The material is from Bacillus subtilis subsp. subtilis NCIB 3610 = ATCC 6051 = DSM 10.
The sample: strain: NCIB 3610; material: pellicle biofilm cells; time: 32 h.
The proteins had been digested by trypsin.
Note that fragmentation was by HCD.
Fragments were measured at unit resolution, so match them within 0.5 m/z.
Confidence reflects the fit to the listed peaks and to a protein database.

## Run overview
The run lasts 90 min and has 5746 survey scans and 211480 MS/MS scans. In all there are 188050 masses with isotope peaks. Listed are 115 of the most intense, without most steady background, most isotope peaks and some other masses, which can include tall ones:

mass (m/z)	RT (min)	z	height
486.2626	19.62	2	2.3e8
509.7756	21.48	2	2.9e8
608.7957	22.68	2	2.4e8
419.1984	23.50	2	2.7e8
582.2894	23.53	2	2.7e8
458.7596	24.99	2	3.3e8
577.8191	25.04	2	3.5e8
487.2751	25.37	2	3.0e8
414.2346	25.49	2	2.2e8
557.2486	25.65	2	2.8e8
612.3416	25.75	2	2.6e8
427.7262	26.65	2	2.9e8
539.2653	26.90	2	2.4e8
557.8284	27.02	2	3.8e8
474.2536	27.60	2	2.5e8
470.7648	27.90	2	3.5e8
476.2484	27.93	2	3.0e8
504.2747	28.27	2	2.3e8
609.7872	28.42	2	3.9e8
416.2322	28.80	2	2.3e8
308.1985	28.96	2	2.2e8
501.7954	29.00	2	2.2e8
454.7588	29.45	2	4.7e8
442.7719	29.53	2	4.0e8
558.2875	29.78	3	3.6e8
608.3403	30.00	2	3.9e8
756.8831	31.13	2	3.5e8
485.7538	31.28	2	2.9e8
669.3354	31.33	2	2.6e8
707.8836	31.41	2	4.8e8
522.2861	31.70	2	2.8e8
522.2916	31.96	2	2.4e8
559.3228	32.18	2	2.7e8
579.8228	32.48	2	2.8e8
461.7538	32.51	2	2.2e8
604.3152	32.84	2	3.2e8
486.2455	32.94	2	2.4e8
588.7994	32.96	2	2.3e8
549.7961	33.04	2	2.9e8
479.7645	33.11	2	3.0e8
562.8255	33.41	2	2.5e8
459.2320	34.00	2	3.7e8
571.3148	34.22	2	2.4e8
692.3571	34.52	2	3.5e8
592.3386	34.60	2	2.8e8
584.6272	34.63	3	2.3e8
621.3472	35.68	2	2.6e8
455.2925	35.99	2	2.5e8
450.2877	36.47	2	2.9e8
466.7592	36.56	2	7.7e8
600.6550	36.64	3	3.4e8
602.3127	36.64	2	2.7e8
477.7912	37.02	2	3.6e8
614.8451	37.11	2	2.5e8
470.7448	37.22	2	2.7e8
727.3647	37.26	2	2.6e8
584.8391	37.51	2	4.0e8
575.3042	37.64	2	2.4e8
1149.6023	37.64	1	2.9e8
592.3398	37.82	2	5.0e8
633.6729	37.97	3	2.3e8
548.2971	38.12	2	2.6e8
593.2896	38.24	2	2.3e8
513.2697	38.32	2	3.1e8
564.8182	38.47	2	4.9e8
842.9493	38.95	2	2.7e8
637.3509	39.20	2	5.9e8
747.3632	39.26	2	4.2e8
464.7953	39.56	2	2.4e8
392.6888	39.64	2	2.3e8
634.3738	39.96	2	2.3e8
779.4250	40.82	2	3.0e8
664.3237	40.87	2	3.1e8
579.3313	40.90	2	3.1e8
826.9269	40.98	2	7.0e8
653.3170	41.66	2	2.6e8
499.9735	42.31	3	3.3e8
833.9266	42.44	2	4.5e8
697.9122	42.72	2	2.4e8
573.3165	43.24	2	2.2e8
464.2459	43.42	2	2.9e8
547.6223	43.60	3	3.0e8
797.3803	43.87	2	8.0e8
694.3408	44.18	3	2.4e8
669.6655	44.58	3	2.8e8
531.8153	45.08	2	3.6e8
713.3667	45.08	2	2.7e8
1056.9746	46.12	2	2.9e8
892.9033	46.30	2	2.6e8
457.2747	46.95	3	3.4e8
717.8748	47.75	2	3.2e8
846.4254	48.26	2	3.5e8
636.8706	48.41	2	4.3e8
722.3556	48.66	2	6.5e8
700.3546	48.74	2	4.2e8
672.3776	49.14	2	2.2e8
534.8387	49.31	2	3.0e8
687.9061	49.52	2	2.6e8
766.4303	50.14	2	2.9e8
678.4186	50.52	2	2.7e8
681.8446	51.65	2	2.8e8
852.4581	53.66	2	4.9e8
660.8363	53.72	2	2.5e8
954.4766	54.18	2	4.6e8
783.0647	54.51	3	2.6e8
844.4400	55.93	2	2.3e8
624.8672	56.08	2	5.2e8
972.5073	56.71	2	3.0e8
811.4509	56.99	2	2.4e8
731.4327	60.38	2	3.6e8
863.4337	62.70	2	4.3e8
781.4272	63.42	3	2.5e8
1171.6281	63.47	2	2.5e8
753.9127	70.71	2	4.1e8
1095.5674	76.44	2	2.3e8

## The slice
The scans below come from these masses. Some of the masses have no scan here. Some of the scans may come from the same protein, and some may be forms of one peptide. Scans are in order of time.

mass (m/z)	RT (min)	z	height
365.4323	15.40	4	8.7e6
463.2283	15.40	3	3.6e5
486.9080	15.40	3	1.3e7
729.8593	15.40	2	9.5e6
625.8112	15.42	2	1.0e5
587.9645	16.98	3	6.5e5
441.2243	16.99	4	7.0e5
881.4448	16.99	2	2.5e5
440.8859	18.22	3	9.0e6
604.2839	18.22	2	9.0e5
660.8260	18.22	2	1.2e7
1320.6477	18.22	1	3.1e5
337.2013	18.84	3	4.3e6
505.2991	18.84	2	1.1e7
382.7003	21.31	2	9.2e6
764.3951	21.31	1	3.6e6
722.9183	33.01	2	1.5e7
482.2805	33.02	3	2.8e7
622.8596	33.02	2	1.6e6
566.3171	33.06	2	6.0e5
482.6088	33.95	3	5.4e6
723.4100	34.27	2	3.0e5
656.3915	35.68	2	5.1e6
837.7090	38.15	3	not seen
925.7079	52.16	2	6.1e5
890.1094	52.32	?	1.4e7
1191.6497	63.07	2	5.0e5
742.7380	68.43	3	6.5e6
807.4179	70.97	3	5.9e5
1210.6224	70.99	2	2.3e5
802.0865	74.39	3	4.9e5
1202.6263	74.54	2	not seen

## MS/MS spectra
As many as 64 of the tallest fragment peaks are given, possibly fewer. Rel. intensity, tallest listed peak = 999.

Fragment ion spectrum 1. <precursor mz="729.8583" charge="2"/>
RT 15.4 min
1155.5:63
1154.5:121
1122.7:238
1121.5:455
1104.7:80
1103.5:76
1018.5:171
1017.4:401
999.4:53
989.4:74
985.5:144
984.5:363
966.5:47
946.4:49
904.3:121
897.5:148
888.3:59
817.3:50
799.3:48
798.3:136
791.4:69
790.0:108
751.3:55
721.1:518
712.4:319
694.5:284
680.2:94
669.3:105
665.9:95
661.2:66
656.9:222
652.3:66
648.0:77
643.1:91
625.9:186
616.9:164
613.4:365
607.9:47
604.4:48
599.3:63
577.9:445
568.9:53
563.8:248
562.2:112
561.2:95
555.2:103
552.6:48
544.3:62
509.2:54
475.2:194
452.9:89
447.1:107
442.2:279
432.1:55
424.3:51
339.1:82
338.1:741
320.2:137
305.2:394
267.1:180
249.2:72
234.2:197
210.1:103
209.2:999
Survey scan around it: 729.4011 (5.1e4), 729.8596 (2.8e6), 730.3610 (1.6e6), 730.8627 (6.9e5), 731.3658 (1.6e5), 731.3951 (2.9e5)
First choice: AHEHSVENLHASK - 0.99
Annotated peaks:
209.2 b2
234.2 y2
305.2 y3
320.2 b3-H2O
338.1 b3
424.3 y4-H2O
442.2 y4
447.1 a4
452.9 b8(2+)
475.2 b4
509.2 b9(2+)
544.3 b5-H2O
555.2 y5
561.2 y10(2+)
562.2 b5
577.9 b10(2+)
613.4 b11(2+)
616.9 y11-H2O(2+)
625.9 y11(2+)
652.3 y6-NH3
656.9 b12(2+)
661.2 b6
669.3 y6
694.5 y12(2+)
721.1 precursor-H2O(2+)
798.3 y7
799.3 y7 13C
897.5 y8
904.3 b8
966.5 y9-H2O
984.5 y9
985.5 y9 13C
989.4 a9
999.4 b9-H2O
1017.4 b9
1018.5 b9 13C
1103.5 y10-H2O
1121.5 y10
1122.7 y10 13C
1154.5 b10
1155.5 b10 13C

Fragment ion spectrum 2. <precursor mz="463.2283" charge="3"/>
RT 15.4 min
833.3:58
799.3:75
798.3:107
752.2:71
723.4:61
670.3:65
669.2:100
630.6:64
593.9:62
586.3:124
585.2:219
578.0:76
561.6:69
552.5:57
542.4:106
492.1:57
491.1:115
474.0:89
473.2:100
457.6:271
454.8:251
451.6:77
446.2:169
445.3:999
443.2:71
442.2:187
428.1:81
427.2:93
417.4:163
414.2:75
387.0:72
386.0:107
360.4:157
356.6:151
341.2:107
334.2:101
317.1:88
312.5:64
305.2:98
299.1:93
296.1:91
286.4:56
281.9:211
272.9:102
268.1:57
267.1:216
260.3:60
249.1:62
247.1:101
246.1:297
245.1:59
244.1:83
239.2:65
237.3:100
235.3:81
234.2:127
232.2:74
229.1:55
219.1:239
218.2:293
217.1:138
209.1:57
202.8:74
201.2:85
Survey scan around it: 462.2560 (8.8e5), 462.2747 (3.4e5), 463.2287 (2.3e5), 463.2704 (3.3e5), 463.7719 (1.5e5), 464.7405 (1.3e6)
Against scan 1, this peptide measures about 71.04 Da lighter. The two peak together, so the shorter may have broken off the longer in the ion source. Recurring here: scan 1's y2, y3, y4, y6 and y7. Moved by the same mass, divided by the ion's charge: that scan's b3 to 267.1 (b2 here), b5 to 491.1 (b4 here), b8 to 833.3 (b7 here), b8(2+) to 417.4 (b7(2+) here), b10(2+) to 542.4 (b9(2+) here).
First choice: HEHSVENLHASK - 0.99
Annotated peaks:
234.2 y2
246.1 b4(2+)
249.1 b2-H2O
267.1 b2
305.2 y3
360.4 b6(2+)
417.4 b7(2+)
442.2 y4
443.2 y4 13C
473.2 b4-H2O
491.1 b4
542.4 b9(2+)
669.2 y6
798.3 y7
833.3 b7

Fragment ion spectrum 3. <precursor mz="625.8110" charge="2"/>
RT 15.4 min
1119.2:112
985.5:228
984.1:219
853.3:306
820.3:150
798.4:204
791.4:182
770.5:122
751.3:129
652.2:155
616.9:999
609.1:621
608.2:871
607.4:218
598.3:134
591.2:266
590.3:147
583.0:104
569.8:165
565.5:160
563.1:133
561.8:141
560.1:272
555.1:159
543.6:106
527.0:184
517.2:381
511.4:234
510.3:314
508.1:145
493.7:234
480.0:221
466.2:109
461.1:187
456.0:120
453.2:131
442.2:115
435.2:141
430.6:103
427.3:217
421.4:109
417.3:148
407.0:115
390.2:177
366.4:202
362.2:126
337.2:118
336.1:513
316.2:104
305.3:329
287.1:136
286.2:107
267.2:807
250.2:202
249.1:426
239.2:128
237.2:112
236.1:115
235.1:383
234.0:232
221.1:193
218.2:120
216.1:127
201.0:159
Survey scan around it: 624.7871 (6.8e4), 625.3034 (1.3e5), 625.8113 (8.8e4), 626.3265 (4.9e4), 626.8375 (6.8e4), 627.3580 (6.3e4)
Against scan 2, this peptide measures about 137.06 Da lighter. The two peak together, so the shorter may have broken off the longer in the ion source. Shared peaks include that scan's y2, y3, y4 and y7.
First choice: EHSVENLHASK - 0.99
Annotated peaks:
216.1 y2-H2O
234.0 y2
239.2 a2
249.1 b2-H2O
267.2 b2
287.1 y3-H2O
305.3 y3
336.1 b3-H2O
435.2 b4-H2O
442.2 y4
453.2 b4
616.9 precursor-H2O(2+)
791.4 b7-H2O
798.4 y7

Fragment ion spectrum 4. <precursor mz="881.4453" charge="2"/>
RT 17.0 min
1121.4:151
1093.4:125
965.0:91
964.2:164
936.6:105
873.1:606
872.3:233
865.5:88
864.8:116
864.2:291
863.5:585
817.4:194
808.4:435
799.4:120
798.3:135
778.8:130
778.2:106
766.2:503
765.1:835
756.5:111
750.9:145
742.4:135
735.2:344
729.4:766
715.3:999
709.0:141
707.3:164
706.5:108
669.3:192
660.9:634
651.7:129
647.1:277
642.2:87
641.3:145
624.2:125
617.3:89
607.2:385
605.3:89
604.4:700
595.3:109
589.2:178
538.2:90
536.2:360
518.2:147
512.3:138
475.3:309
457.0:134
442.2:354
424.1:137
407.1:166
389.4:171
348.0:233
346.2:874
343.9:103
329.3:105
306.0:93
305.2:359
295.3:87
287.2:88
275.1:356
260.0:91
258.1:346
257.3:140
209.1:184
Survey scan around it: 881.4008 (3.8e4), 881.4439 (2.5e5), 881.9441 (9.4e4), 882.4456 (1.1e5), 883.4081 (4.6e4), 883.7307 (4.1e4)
Relative to scan 1, this peptide measures about 303.17 Da heavier. Shared peaks include that scan's y3, y4, y6, y7 and y10. Shifted by that mass: scan 1's b2 to 512.3 (b4 here), b3 to 641.3 (b5 here), b4 to 778.2 (b6 here), b5 to 865.5 (b7 here), b6 to 964.2 (b8 here).
First choice: FRAHEHSVENLHASK - 0.98
Annotated peaks:
287.2 b2-NH3 or y3-H2O
305.2 y3
442.2 y4
512.3 b4
538.2 y5-NH3 or b9-H2O(2+)
604.4 b10(2+)
624.2 b5-NH3
641.3 b5
660.9 b11(2+)
669.3 y6
765.1 b13(2+)
778.2 b6
798.3 y7
808.4 b14(2+) or y14(2+)
865.5 b7
872.3 precursor-H2O(2+)
964.2 b8
1093.4 b9
1121.4 y10

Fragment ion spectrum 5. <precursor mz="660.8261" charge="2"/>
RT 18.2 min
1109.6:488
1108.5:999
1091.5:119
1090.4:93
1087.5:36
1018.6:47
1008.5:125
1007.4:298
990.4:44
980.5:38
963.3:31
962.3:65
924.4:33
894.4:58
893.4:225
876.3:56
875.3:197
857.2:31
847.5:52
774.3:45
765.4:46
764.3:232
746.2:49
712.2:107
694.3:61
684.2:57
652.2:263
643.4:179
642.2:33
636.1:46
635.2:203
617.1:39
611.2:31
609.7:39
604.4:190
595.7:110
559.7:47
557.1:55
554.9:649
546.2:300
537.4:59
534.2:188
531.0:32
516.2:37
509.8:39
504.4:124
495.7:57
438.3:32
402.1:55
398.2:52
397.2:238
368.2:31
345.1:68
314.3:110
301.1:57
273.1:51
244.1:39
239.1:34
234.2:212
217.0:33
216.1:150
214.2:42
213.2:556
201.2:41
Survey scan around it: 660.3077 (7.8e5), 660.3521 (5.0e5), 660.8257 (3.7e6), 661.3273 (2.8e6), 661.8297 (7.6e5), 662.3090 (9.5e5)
First choice: LVTNEETHYSK - 0.99
Annotated peaks:
213.2 b2
216.1 y2-H2O
234.2 y2
314.3 b3
397.2 y3
398.2 y3 13C
504.4 y8(2+)
516.2 y4-H2O
534.2 y4
554.9 y9(2+)
604.4 y10(2+)
635.2 y5
636.1 y5 13C
652.2 precursor-H2O(2+)
746.2 y6-H2O
764.3 y6
765.4 y6 13C
875.3 y7-H2O
893.4 y7
894.4 y7 13C
924.4 b8
990.4 y8-NH3
1007.4 y8
1008.5 y8 13C
1087.5 b9
1090.4 y9-H2O
1091.5 y9-NH3
1108.5 y9
1109.6 y9 13C

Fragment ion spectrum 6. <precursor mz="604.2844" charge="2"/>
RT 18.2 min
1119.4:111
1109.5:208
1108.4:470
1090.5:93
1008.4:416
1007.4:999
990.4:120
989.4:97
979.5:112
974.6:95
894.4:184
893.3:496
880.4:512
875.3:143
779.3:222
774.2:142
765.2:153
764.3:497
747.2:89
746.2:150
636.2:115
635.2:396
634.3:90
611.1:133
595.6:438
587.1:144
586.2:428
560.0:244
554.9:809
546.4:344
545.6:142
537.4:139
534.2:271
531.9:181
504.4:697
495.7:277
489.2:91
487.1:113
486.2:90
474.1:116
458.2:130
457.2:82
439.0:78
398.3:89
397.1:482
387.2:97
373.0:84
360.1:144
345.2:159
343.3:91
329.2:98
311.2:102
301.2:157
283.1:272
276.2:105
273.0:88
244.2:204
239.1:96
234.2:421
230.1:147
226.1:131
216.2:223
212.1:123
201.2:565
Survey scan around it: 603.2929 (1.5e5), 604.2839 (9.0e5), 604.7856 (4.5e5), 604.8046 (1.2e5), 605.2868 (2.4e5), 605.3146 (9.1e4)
Compared with scan 5, this peptide measures about 113.08 Da lighter. The two peak together, so the shorter may have broken off the longer in the ion source. Recurring here: scan 5's y4, y5, y6, y7, y8, y8(2+), y9 and y9(2+). Shifted by that mass: that scan's b3 to 201.2 (b2 here).
First choice: VTNEETHYSK - 0.99
Annotated peaks:
201.2 b2
234.2 y2
397.1 y3
398.3 y3 13C
439.0 y7-NH3(2+)
504.4 y8(2+)
534.2 y4
554.9 y9(2+)
595.6 precursor-H2O(2+)
635.2 y5
636.2 y5 13C
764.3 y6
765.2 y6 13C
875.3 y7-H2O
893.3 y7
894.4 y7 13C
989.4 y8-H2O
990.4 y8-NH3
1007.4 y8
1008.4 y8 13C
1108.4 y9
1109.5 y9 13C

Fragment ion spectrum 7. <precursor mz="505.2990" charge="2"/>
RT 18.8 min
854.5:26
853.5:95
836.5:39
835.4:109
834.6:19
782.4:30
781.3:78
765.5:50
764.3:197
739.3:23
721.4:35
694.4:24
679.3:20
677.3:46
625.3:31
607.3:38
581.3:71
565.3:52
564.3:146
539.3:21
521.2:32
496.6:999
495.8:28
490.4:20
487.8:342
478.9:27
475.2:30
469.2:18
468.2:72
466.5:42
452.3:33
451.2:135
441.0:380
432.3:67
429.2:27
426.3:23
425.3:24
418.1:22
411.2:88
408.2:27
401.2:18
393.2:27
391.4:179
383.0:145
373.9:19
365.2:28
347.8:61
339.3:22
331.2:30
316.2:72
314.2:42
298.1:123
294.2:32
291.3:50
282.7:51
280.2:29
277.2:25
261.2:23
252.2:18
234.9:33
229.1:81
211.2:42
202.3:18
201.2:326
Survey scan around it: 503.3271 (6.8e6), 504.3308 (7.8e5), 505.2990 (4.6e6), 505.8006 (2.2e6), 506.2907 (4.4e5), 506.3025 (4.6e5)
First choice: EVSIIHRR - 0.99
Annotated peaks:
201.2 a2
229.1 b2
298.1 b3-H2O
314.2 y2-NH3
316.2 b3
331.2 y2
391.4 y6(2+)
411.2 b4-H2O
429.2 b4
441.0 y7(2+)
451.2 y3-NH3
452.3 y3-NH3 13C
468.2 y3
469.2 y3 13C
496.6 precursor-H2O(2+)
564.3 y4-NH3
565.3 y4-NH3 13C
581.3 y4
679.3 b6
694.4 y5
764.3 y6-NH3
765.5 y6-NH3 13C
835.4 b7
836.5 b7 13C

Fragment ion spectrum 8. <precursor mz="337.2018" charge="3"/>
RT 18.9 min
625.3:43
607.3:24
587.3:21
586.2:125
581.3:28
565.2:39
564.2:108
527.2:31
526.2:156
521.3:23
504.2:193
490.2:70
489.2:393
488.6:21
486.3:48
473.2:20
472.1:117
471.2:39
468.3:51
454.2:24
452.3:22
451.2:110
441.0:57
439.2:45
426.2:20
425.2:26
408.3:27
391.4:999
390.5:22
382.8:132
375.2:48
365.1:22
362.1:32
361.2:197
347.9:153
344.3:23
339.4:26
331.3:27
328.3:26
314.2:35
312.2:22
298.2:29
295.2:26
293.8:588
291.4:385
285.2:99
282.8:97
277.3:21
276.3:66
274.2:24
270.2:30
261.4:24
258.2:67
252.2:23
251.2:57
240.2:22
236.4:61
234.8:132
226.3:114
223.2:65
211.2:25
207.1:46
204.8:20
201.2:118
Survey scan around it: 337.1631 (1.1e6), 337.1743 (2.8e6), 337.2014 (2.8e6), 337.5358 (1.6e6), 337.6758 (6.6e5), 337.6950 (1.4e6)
The same neutral mass as scan 7, at another charge and at about the same time. Recurring here: scan 7's y3, y4 and y6(2+).
First choice: EVSIIHRR - 0.99
Annotated peaks:
201.2 a2
234.8 y3(2+)
291.4 y4(2+)
347.9 y5(2+)
391.4 y6(2+)
451.2 y3-NH3
452.3 y3-NH3 13C
468.3 y3
581.3 y4

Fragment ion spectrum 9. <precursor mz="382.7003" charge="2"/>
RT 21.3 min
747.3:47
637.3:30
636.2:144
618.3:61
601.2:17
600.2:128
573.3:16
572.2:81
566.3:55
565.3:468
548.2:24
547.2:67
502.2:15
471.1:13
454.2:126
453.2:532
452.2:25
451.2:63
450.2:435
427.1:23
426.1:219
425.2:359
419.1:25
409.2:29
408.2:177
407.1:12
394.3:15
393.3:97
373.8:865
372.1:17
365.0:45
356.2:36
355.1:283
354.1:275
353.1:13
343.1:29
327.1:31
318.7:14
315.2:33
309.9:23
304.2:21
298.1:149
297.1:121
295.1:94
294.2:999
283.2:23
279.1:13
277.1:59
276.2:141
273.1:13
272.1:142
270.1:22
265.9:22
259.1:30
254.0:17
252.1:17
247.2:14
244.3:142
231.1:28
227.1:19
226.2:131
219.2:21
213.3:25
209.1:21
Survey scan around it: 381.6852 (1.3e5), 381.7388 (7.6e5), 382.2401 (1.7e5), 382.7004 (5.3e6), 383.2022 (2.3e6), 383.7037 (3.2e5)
First choice: QADGVFK - 0.95
Annotated peaks:
276.2 y2-H2O
294.2 y2
297.1 b3-H2O
298.1 b3-NH3
315.2 b3
354.1 b4-H2O
355.1 b4-NH3
356.2 b4-NH3 13C
373.8 precursor-H2O(2+)
393.3 y3
394.3 y3 13C
450.2 y4
451.2 y4 13C
453.2 b5-H2O
547.2 y5-H2O
565.3 y5
566.3 y5 13C
600.2 b6-H2O
636.2 y6
637.3 y6 13C

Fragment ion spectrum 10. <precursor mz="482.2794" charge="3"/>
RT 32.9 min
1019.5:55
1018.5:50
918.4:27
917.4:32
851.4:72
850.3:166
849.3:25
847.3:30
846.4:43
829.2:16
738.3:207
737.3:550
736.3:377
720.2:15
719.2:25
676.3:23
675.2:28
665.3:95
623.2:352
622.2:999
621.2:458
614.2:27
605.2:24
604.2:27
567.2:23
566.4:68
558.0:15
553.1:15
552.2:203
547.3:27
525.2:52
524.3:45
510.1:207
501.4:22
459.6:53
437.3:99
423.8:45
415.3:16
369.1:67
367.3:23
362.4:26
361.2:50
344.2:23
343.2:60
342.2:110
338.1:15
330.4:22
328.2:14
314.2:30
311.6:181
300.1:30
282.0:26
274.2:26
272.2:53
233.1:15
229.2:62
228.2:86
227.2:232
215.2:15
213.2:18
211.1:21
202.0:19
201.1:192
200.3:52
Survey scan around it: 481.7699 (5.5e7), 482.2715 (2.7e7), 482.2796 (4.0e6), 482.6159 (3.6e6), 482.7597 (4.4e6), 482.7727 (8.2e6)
First choice: TVIITAGNGAFKPR - 0.99
Annotated peaks:
201.1 b2
272.2 y2
314.2 b3
423.8 y8(2+)
510.1 y10(2+)
547.3 y4
566.4 y11(2+)
846.4 y8
847.3 y8 13C
917.4 y9
1018.5 y10

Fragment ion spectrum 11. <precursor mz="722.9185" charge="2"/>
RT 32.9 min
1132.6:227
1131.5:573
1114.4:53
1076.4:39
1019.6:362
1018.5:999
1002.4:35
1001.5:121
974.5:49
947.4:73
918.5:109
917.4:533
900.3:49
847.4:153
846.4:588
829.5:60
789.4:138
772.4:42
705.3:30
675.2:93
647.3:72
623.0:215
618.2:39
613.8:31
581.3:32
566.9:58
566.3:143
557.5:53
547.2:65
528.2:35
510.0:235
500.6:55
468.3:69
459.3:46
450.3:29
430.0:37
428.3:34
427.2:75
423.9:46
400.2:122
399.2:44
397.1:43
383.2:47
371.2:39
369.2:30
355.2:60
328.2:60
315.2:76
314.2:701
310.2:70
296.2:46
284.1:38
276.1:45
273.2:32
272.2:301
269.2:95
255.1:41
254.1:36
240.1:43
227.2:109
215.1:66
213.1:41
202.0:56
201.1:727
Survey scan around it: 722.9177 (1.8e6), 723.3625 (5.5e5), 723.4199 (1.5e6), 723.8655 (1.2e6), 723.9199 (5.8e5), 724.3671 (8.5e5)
Same neutral mass as scan 10, in a different charge state and at about the same time. Shared peaks include scan 10's b3, y2, y4, y8, y9, y10, y10(2+) and y11(2+).
First choice: TVIITAGNGAFKPR - 0.99
Annotated peaks:
201.1 b2
254.1 y2-H2O
255.1 y2-NH3
272.2 y2
296.2 b3-H2O
314.2 b3
383.2 y3-NH3
399.2 a4
400.2 y3
427.2 b4
459.3 y9(2+)
510.0 y10(2+)
528.2 b5
547.2 y4
566.3 y11(2+)
581.3 b6-H2O
618.2 y5
623.0 y12(2+)
675.2 y6
772.4 y7-NH3
789.4 y7
829.5 y8-NH3
846.4 y8
847.4 y8 13C
900.3 y9-NH3
917.4 y9
918.5 y9 13C
1001.5 y10-NH3
1002.4 y10-NH3 13C
1018.5 y10
1019.6 y10 13C
1131.5 y11
1132.6 y11 13C

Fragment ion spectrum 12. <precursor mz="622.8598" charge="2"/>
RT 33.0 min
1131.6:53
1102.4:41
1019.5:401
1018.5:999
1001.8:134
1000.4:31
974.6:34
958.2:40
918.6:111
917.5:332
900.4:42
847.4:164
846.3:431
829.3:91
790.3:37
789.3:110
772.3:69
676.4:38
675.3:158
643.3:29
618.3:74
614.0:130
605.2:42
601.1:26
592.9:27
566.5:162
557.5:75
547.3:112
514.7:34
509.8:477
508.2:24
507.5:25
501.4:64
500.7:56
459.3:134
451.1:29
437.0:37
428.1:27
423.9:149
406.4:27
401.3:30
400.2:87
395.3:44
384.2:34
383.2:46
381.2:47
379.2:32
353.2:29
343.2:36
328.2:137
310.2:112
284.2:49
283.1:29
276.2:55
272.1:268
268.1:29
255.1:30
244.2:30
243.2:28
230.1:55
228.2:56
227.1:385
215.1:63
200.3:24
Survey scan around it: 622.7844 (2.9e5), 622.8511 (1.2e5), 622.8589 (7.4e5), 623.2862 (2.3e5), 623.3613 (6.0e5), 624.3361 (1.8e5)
Relative to scan 10, the neutral mass is about 200.11 Da lighter. The two peak together, so the shorter may have broken off the longer in the ion source. The peaks in common include scan 10's y2, y4, y8, y8(2+), y9, y10, y10(2+) and y11(2+).
First choice: IITAGNGAFKPR - 0.99
Annotated peaks:
227.1 b2
255.1 y2-NH3
272.1 y2
310.2 b3-H2O
328.2 b3
381.2 b4-H2O
383.2 y3-NH3
395.3 y7(2+)
400.2 y3
401.3 y3 13C
423.9 y8(2+)
428.1 a5
459.3 y9(2+)
509.8 y10(2+)
547.3 y4
566.5 y11(2+)
614.0 precursor-H2O(2+)
618.3 y5
675.3 y6
676.4 y6 13C
772.3 y7-NH3
789.3 y7
790.3 y7 13C
829.3 y8-NH3
846.3 y8
847.4 y8 13C
900.4 y9-NH3
917.5 y9
918.6 y9 13C
1018.5 y10
1019.5 y10 13C
1131.6 y11

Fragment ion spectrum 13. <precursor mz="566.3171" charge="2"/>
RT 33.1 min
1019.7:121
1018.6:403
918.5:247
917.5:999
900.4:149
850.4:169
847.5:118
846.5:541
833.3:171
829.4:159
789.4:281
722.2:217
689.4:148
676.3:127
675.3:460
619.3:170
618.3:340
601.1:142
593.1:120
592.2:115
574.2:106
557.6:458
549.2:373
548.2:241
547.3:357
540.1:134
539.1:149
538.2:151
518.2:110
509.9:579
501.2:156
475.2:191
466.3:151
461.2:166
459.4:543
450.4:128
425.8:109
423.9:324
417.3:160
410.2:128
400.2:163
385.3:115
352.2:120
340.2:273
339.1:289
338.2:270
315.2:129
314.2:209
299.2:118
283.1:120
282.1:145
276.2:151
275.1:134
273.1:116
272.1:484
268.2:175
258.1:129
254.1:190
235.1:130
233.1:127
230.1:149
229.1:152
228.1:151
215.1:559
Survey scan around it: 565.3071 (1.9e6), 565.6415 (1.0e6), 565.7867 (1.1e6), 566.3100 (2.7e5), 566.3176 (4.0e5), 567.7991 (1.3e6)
Relative to scan 12, this peptide measures about 113.09 Da lighter. The two peak together, so the shorter may have broken off the longer in the ion source. Recurring here: scan 12's y6, y7, y8, y8(2+), y9, y9(2+), y10 and y10(2+). Moved by the same mass: scan 12's b3 to 215.1 (b2 here).
First choice: ITAGNGAFKPR - 0.99
Annotated peaks:
215.1 b2
254.1 y2-H2O
258.1 a3
268.2 b3-H2O
272.1 y2
338.2 y6(2+)
400.2 y3
423.9 y8(2+)
459.4 y9(2+)
509.9 y10(2+)
547.3 y4
557.6 precursor-H2O(2+)
618.3 y5
619.3 y5 13C
675.3 y6
676.3 y6 13C
789.4 y7
829.4 y8-NH3
846.5 y8
847.5 y8 13C
917.5 y9
918.5 y9 13C
1018.6 y10
1019.7 y10 13C

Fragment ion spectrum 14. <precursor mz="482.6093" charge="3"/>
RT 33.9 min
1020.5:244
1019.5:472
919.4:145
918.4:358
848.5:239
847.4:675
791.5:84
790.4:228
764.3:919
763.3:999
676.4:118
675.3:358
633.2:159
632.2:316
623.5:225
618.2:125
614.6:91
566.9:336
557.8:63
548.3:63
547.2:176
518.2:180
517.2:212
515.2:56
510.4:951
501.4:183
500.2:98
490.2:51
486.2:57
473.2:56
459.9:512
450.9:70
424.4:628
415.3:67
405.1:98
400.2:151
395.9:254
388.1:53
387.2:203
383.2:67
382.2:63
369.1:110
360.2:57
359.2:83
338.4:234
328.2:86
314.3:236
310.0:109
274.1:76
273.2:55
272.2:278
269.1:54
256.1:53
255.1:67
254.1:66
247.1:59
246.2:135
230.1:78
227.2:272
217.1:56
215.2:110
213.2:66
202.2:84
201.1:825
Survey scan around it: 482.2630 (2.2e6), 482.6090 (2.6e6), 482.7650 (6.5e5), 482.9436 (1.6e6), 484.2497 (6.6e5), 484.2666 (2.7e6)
Compared with scan 11, this peptide measures about 0.98 Da heavier. The peaks in common include scan 11's b2, b3, y2, y3, y4, y5, y6 and y10(2+).
First choice: TVIITAGN(deam)GAFKPR - 0.98
Annotated peaks:
201.1 b2
254.1 y2-H2O
255.1 y2-NH3
272.2 y2
274.1 y4(2+)
314.3 b3
338.4 y6(2+)
382.2 y3-H2O
383.2 y3-NH3
395.9 y7(2+)
400.2 y3
424.4 y8(2+)
459.9 y9(2+)
501.4 y10-H2O(2+)
510.4 y10(2+)
547.2 y4
548.3 y4 13C
557.8 y11-H2O(2+)
566.9 y11(2+)
618.2 y5
623.5 y12(2+)
675.3 y6
676.4 y6 13C
790.4 y7
791.5 y7 13C
847.4 y8
848.5 y8 13C
918.4 y9
919.4 y9 13C
1019.5 y10
1020.5 y10 13C

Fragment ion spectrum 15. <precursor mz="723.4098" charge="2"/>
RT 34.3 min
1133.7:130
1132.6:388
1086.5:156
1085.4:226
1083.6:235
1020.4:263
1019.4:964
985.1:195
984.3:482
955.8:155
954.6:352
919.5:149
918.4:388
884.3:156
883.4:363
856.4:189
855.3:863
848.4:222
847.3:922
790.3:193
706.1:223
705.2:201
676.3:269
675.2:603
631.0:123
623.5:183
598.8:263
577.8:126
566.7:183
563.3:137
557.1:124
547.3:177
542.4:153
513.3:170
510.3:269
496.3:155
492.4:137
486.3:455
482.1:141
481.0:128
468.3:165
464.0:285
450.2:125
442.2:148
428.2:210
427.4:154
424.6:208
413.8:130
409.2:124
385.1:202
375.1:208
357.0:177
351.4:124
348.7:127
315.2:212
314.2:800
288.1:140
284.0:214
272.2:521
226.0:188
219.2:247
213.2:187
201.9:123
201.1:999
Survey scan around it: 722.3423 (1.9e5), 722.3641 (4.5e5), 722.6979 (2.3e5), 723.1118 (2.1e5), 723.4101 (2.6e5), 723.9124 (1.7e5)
The same neutral mass as scan 14, in a different charge state and at about the same time. Recurring here: that scan's y4, y6, y7, y8, y9, y10, y11(2+) and y12(2+).
First choice: TVIITAGN(deam)GAFKPR - 0.95
Annotated peaks:
201.1 b2
272.2 y2
314.2 b3
409.2 b4-H2O
427.4 b4
510.3 b5-H2O or y10(2+)
547.3 y4
566.7 y11(2+)
623.5 y12(2+)
675.2 y6
676.3 y6 13C
790.3 y7
847.3 y8
848.4 y8 13C
918.4 y9
919.5 y9 13C
1019.4 y10
1020.4 y10 13C
1132.6 y11
1133.7 y11 13C

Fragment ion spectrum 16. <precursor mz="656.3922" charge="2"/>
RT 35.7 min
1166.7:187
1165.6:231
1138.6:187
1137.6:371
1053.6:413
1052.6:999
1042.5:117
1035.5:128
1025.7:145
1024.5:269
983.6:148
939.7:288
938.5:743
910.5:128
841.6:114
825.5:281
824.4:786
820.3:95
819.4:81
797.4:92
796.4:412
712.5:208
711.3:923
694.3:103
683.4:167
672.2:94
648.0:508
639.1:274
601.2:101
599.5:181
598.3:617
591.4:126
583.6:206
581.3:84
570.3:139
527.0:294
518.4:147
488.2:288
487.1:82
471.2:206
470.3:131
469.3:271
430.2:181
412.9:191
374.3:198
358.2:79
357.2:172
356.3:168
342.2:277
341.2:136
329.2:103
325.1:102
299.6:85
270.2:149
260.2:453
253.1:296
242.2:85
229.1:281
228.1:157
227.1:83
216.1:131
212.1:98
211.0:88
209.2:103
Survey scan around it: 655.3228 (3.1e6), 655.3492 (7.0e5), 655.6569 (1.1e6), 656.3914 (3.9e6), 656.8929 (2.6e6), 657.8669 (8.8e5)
First choice: IRAQELINNLK - 0.99
Annotated peaks:
242.2 a2 or y2-H2O
253.1 b2-NH3
260.2 y2
270.2 b2
341.2 b3
356.3 y3-H2O or b6(2+)
374.3 y3
469.3 b4
471.2 y4-NH3
488.2 y4
581.3 b5-NH3
598.3 b5
601.2 y5
694.3 b6-NH3
711.3 b6
712.5 b6 13C
824.4 b7
825.5 b7 13C
938.5 b8
939.7 b8 13C
1024.5 y9-H2O or a9
1035.5 b9-NH3
1042.5 y9
1052.6 b9
1053.6 b9 13C
1165.6 b10
1166.7 b10 13C

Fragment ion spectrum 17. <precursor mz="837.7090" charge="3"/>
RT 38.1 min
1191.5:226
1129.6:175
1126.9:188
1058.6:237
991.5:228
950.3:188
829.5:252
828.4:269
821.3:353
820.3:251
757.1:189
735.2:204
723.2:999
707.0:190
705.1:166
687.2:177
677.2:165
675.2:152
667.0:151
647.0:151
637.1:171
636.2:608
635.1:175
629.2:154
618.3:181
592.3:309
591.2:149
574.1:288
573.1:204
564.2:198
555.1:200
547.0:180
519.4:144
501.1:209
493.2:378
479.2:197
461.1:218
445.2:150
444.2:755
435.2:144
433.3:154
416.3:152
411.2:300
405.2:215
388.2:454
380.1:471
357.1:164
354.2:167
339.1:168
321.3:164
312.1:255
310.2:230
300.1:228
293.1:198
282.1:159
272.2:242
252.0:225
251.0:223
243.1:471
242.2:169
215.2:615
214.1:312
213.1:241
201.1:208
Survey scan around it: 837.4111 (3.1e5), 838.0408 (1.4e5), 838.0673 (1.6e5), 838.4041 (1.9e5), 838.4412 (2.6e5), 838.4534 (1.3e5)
First choice: not identified

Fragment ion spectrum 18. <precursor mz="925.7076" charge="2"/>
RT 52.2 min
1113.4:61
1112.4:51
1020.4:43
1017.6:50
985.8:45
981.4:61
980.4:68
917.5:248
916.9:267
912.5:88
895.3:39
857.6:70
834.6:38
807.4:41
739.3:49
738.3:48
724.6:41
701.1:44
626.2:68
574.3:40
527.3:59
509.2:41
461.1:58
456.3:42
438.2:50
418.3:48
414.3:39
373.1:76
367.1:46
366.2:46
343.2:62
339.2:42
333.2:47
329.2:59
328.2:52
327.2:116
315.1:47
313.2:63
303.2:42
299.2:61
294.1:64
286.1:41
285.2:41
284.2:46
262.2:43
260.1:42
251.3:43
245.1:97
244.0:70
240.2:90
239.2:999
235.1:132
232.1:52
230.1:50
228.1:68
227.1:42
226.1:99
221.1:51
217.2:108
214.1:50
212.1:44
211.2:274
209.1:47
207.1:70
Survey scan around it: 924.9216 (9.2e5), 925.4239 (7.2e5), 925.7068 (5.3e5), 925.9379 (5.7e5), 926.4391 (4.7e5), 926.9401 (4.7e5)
First choice: unidentified

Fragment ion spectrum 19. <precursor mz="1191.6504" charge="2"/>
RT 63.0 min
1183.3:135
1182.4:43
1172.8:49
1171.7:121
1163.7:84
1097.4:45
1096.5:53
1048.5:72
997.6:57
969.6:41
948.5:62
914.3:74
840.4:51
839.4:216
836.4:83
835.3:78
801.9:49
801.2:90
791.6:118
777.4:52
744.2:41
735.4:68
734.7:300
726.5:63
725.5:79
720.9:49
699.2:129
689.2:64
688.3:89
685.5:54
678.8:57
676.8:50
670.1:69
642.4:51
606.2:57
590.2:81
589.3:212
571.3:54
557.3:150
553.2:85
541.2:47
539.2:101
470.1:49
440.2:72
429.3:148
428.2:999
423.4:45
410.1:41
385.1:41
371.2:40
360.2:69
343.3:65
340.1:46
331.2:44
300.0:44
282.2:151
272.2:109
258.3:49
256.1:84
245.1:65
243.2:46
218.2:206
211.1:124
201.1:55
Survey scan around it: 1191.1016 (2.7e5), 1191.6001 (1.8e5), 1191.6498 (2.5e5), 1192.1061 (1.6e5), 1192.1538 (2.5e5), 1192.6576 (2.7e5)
First choice: RVAILGGGDSAVDWALMLEPIAK - 0.99
Annotated peaks:
201.1 y2-NH3
218.2 y2
256.1 b2
331.2 y3
410.1 y4-H2O
423.4 b4-NH3
428.2 y4
429.3 y4 13C
440.2 b4
539.2 y5-H2O
553.2 b5
557.3 y5
670.1 y6
699.2 b14(2+)
734.7 b15(2+)
791.6 b16(2+)
801.2 y7
839.4 b9
840.4 b9 13C
914.3 y8
997.6 b11
1096.5 b12
1097.4 b12 13C
1171.7 y10
1172.8 y10 13C

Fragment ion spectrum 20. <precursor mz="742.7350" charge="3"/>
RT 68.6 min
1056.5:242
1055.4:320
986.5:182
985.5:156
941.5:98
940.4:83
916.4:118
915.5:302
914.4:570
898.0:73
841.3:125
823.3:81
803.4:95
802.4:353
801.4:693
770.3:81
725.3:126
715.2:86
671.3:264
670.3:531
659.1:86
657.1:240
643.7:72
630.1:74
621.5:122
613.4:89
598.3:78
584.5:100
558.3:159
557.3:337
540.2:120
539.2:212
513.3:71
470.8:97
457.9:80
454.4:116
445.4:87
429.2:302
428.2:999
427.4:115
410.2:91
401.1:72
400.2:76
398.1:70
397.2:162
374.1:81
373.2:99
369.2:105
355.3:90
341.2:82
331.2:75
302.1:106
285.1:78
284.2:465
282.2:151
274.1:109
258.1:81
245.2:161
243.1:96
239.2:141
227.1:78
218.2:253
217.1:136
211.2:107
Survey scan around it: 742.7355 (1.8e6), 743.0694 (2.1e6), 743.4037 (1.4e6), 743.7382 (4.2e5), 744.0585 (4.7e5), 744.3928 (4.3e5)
Compared with scan 19, this peptide measures about 156.10 Da lighter. The peaks in common include that scan's y2, y3, y4, y5, y6, y7 and y8. Moved by the same mass, divided by the ion's charge: that scan's b4 to 284.2 (b3 here), b5 to 397.2 (b4 here), b11 to 841.3 (b10 here), b12 to 940.4 (b11 here), b14(2+) to 621.5 (b13(2+) here).
First choice: VAILGGGDSAVDWALMLEPIAK - 0.99
Annotated peaks:
218.2 y2
284.2 b3
331.2 y3
369.2 a4
397.2 b4
410.2 y4-H2O
428.2 y4
429.2 y4 13C
457.9 y8(2+)
470.8 b11(2+)
557.3 y5
558.3 y5 13C
621.5 b13(2+)
643.7 y11(2+)
657.1 b14(2+)
670.3 y6
671.3 y6 13C
770.3 b9
801.4 y7
802.4 y7 13C
841.3 b10
914.4 y8
940.4 b11
985.5 y9
1055.4 b12
1056.5 b12 13C

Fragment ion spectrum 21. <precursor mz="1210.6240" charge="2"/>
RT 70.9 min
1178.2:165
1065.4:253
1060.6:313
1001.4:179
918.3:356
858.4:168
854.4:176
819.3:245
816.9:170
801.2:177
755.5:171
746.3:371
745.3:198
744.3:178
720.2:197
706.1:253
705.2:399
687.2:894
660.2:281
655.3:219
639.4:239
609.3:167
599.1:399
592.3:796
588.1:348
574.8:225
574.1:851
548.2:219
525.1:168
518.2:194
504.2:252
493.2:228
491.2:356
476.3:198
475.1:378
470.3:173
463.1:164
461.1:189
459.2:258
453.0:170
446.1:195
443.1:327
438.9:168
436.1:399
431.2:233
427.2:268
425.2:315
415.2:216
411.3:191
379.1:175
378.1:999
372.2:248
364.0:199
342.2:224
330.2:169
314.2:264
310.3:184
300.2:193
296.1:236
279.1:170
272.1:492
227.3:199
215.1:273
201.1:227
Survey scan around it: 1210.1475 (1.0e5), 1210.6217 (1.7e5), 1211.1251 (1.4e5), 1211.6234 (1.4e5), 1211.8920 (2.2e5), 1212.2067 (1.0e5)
First choice: VYDITIIGGGPVGLFTAFYGGM(ox)R - 0.99
Annotated peaks:
378.1 b3
379.1 y3
436.1 y4
491.2 b4
574.1 b5-H2O
592.3 b5
599.1 y5
687.2 b6-H2O
705.2 b6
746.3 y6
918.3 y8
1065.4 y9

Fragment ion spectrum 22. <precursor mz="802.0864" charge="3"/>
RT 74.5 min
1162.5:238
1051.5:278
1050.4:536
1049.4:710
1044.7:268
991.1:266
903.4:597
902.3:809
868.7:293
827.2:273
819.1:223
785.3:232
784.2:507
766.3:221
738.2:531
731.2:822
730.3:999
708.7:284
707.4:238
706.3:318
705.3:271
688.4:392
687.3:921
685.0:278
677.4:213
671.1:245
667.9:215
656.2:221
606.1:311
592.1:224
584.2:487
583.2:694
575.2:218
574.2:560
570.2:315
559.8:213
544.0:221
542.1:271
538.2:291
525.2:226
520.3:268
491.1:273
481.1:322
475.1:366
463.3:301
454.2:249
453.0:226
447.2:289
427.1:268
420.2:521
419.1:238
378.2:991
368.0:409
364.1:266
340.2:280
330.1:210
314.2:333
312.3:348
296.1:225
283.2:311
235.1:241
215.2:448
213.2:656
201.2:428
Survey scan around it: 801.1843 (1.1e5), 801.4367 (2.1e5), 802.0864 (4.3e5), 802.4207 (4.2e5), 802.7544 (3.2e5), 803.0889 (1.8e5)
Against scan 21, the neutral mass is about 16.00 Da lighter. Recurring here: scan 21's b3, b4, b5 and b6. Shifted by that mass: that scan's y4 to 420.2, y5 to 583.2, y6 to 730.3, y8 to 902.3, y9 to 1049.4.
First choice: VYDITIIGGGPVGLFTAFYGGMR - 0.99
Annotated peaks:
235.1 a2
378.2 b3
420.2 y4
491.1 b4
525.2 y9(2+)
544.0 b11(2+)
583.2 y5
592.1 b5
677.4 a6
705.3 b6
708.7 y13(2+)
730.3 y6
902.3 y8
903.4 y8 13C
1049.4 y9
1050.4 y9 13C
1162.5 y10

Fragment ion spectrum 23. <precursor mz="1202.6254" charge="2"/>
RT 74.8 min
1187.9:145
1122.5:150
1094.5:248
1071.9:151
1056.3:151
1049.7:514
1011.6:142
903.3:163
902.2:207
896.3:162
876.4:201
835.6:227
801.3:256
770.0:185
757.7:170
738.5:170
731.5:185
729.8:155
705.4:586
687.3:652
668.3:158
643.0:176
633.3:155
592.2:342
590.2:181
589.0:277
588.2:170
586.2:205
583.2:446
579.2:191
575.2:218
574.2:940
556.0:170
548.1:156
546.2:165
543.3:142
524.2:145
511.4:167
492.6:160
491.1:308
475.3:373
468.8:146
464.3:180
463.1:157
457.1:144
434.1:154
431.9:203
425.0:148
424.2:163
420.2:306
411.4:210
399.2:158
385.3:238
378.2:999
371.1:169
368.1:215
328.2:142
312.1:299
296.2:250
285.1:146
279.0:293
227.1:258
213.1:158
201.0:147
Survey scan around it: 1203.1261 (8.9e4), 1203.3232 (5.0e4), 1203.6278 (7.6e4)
The same neutral mass as scan 22, at another charge and at about the same time. The peaks in common include that scan's b3, b4, b5, b6, y4 and y5.
First choice: VYDITIIGGGPVGLFTAFYGGMR - 0.90
Annotated peaks:
378.2 b3
420.2 y4
491.1 b4
574.2 b5-H2O
575.2 b5-H2O 13C
583.2 y5
592.2 b5
687.3 b6-H2O
705.4 b6
801.3 y7

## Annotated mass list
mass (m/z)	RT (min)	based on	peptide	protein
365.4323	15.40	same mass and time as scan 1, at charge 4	AHEHSVENLHASK	yumC
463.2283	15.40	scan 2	HEHSVENLHASK	yumC
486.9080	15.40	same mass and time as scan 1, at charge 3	AHEHSVENLHASK	yumC
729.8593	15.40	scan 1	AHEHSVENLHASK	yumC
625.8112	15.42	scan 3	EHSVENLHASK	yumC
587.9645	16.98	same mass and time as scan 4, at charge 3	FRAHEHSVENLHASK	yumC
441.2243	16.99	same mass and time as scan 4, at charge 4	FRAHEHSVENLHASK	yumC
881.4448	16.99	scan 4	FRAHEHSVENLHASK	yumC
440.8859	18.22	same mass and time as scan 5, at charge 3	LVTNEETHYSK	yumC
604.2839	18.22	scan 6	VTNEETHYSK	yumC
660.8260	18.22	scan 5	LVTNEETHYSK	yumC
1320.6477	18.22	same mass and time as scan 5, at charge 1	LVTNEETHYSK	yumC
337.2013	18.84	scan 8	EVSIIHRR	yumC
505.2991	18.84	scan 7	EVSIIHRR	yumC
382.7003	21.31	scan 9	QADGVFK	yumC
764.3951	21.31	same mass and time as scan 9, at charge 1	QADGVFK	yumC
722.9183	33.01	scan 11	TVIITAGNGAFKPR	yumC
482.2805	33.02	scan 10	TVIITAGNGAFKPR	yumC
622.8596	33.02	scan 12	IITAGNGAFKPR	yumC
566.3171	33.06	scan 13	ITAGNGAFKPR	yumC
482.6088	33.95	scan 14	TVIITAGN(deam)GAFKPR	yumC
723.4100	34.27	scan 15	TVIITAGN(deam)GAFKPR	yumC
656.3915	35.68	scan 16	IRAQELINNLK	yumC
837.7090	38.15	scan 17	no label	-
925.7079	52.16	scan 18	no label	-
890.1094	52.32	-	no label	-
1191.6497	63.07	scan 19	RVAILGGGDSAVDWALMLEPIAK	yumC
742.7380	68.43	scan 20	VAILGGGDSAVDWALMLEPIAK	yumC
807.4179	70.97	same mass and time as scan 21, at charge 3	VYDITIIGGGPVGLFTAFYGGM(ox)R	yumC
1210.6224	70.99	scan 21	VYDITIIGGGPVGLFTAFYGGM(ox)R	yumC
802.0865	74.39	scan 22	VYDITIIGGGPVGLFTAFYGGMR	yumC
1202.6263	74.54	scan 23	VYDITIIGGGPVGLFTAFYGGMR	yumC

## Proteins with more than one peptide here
- Scans 1, 2, 3, 4, 5, 6, 7, 8, 9, 10, 11, 12, 13, 14, 15, 16, 19, 20, 21, 22 and 23: 15 peptides of Ferredoxin--NADP reductase 2 (yumC, O05268). These scans cover residues 7-29, 64-74, 96-127, 156-186 and 189-203 of its 332 residues.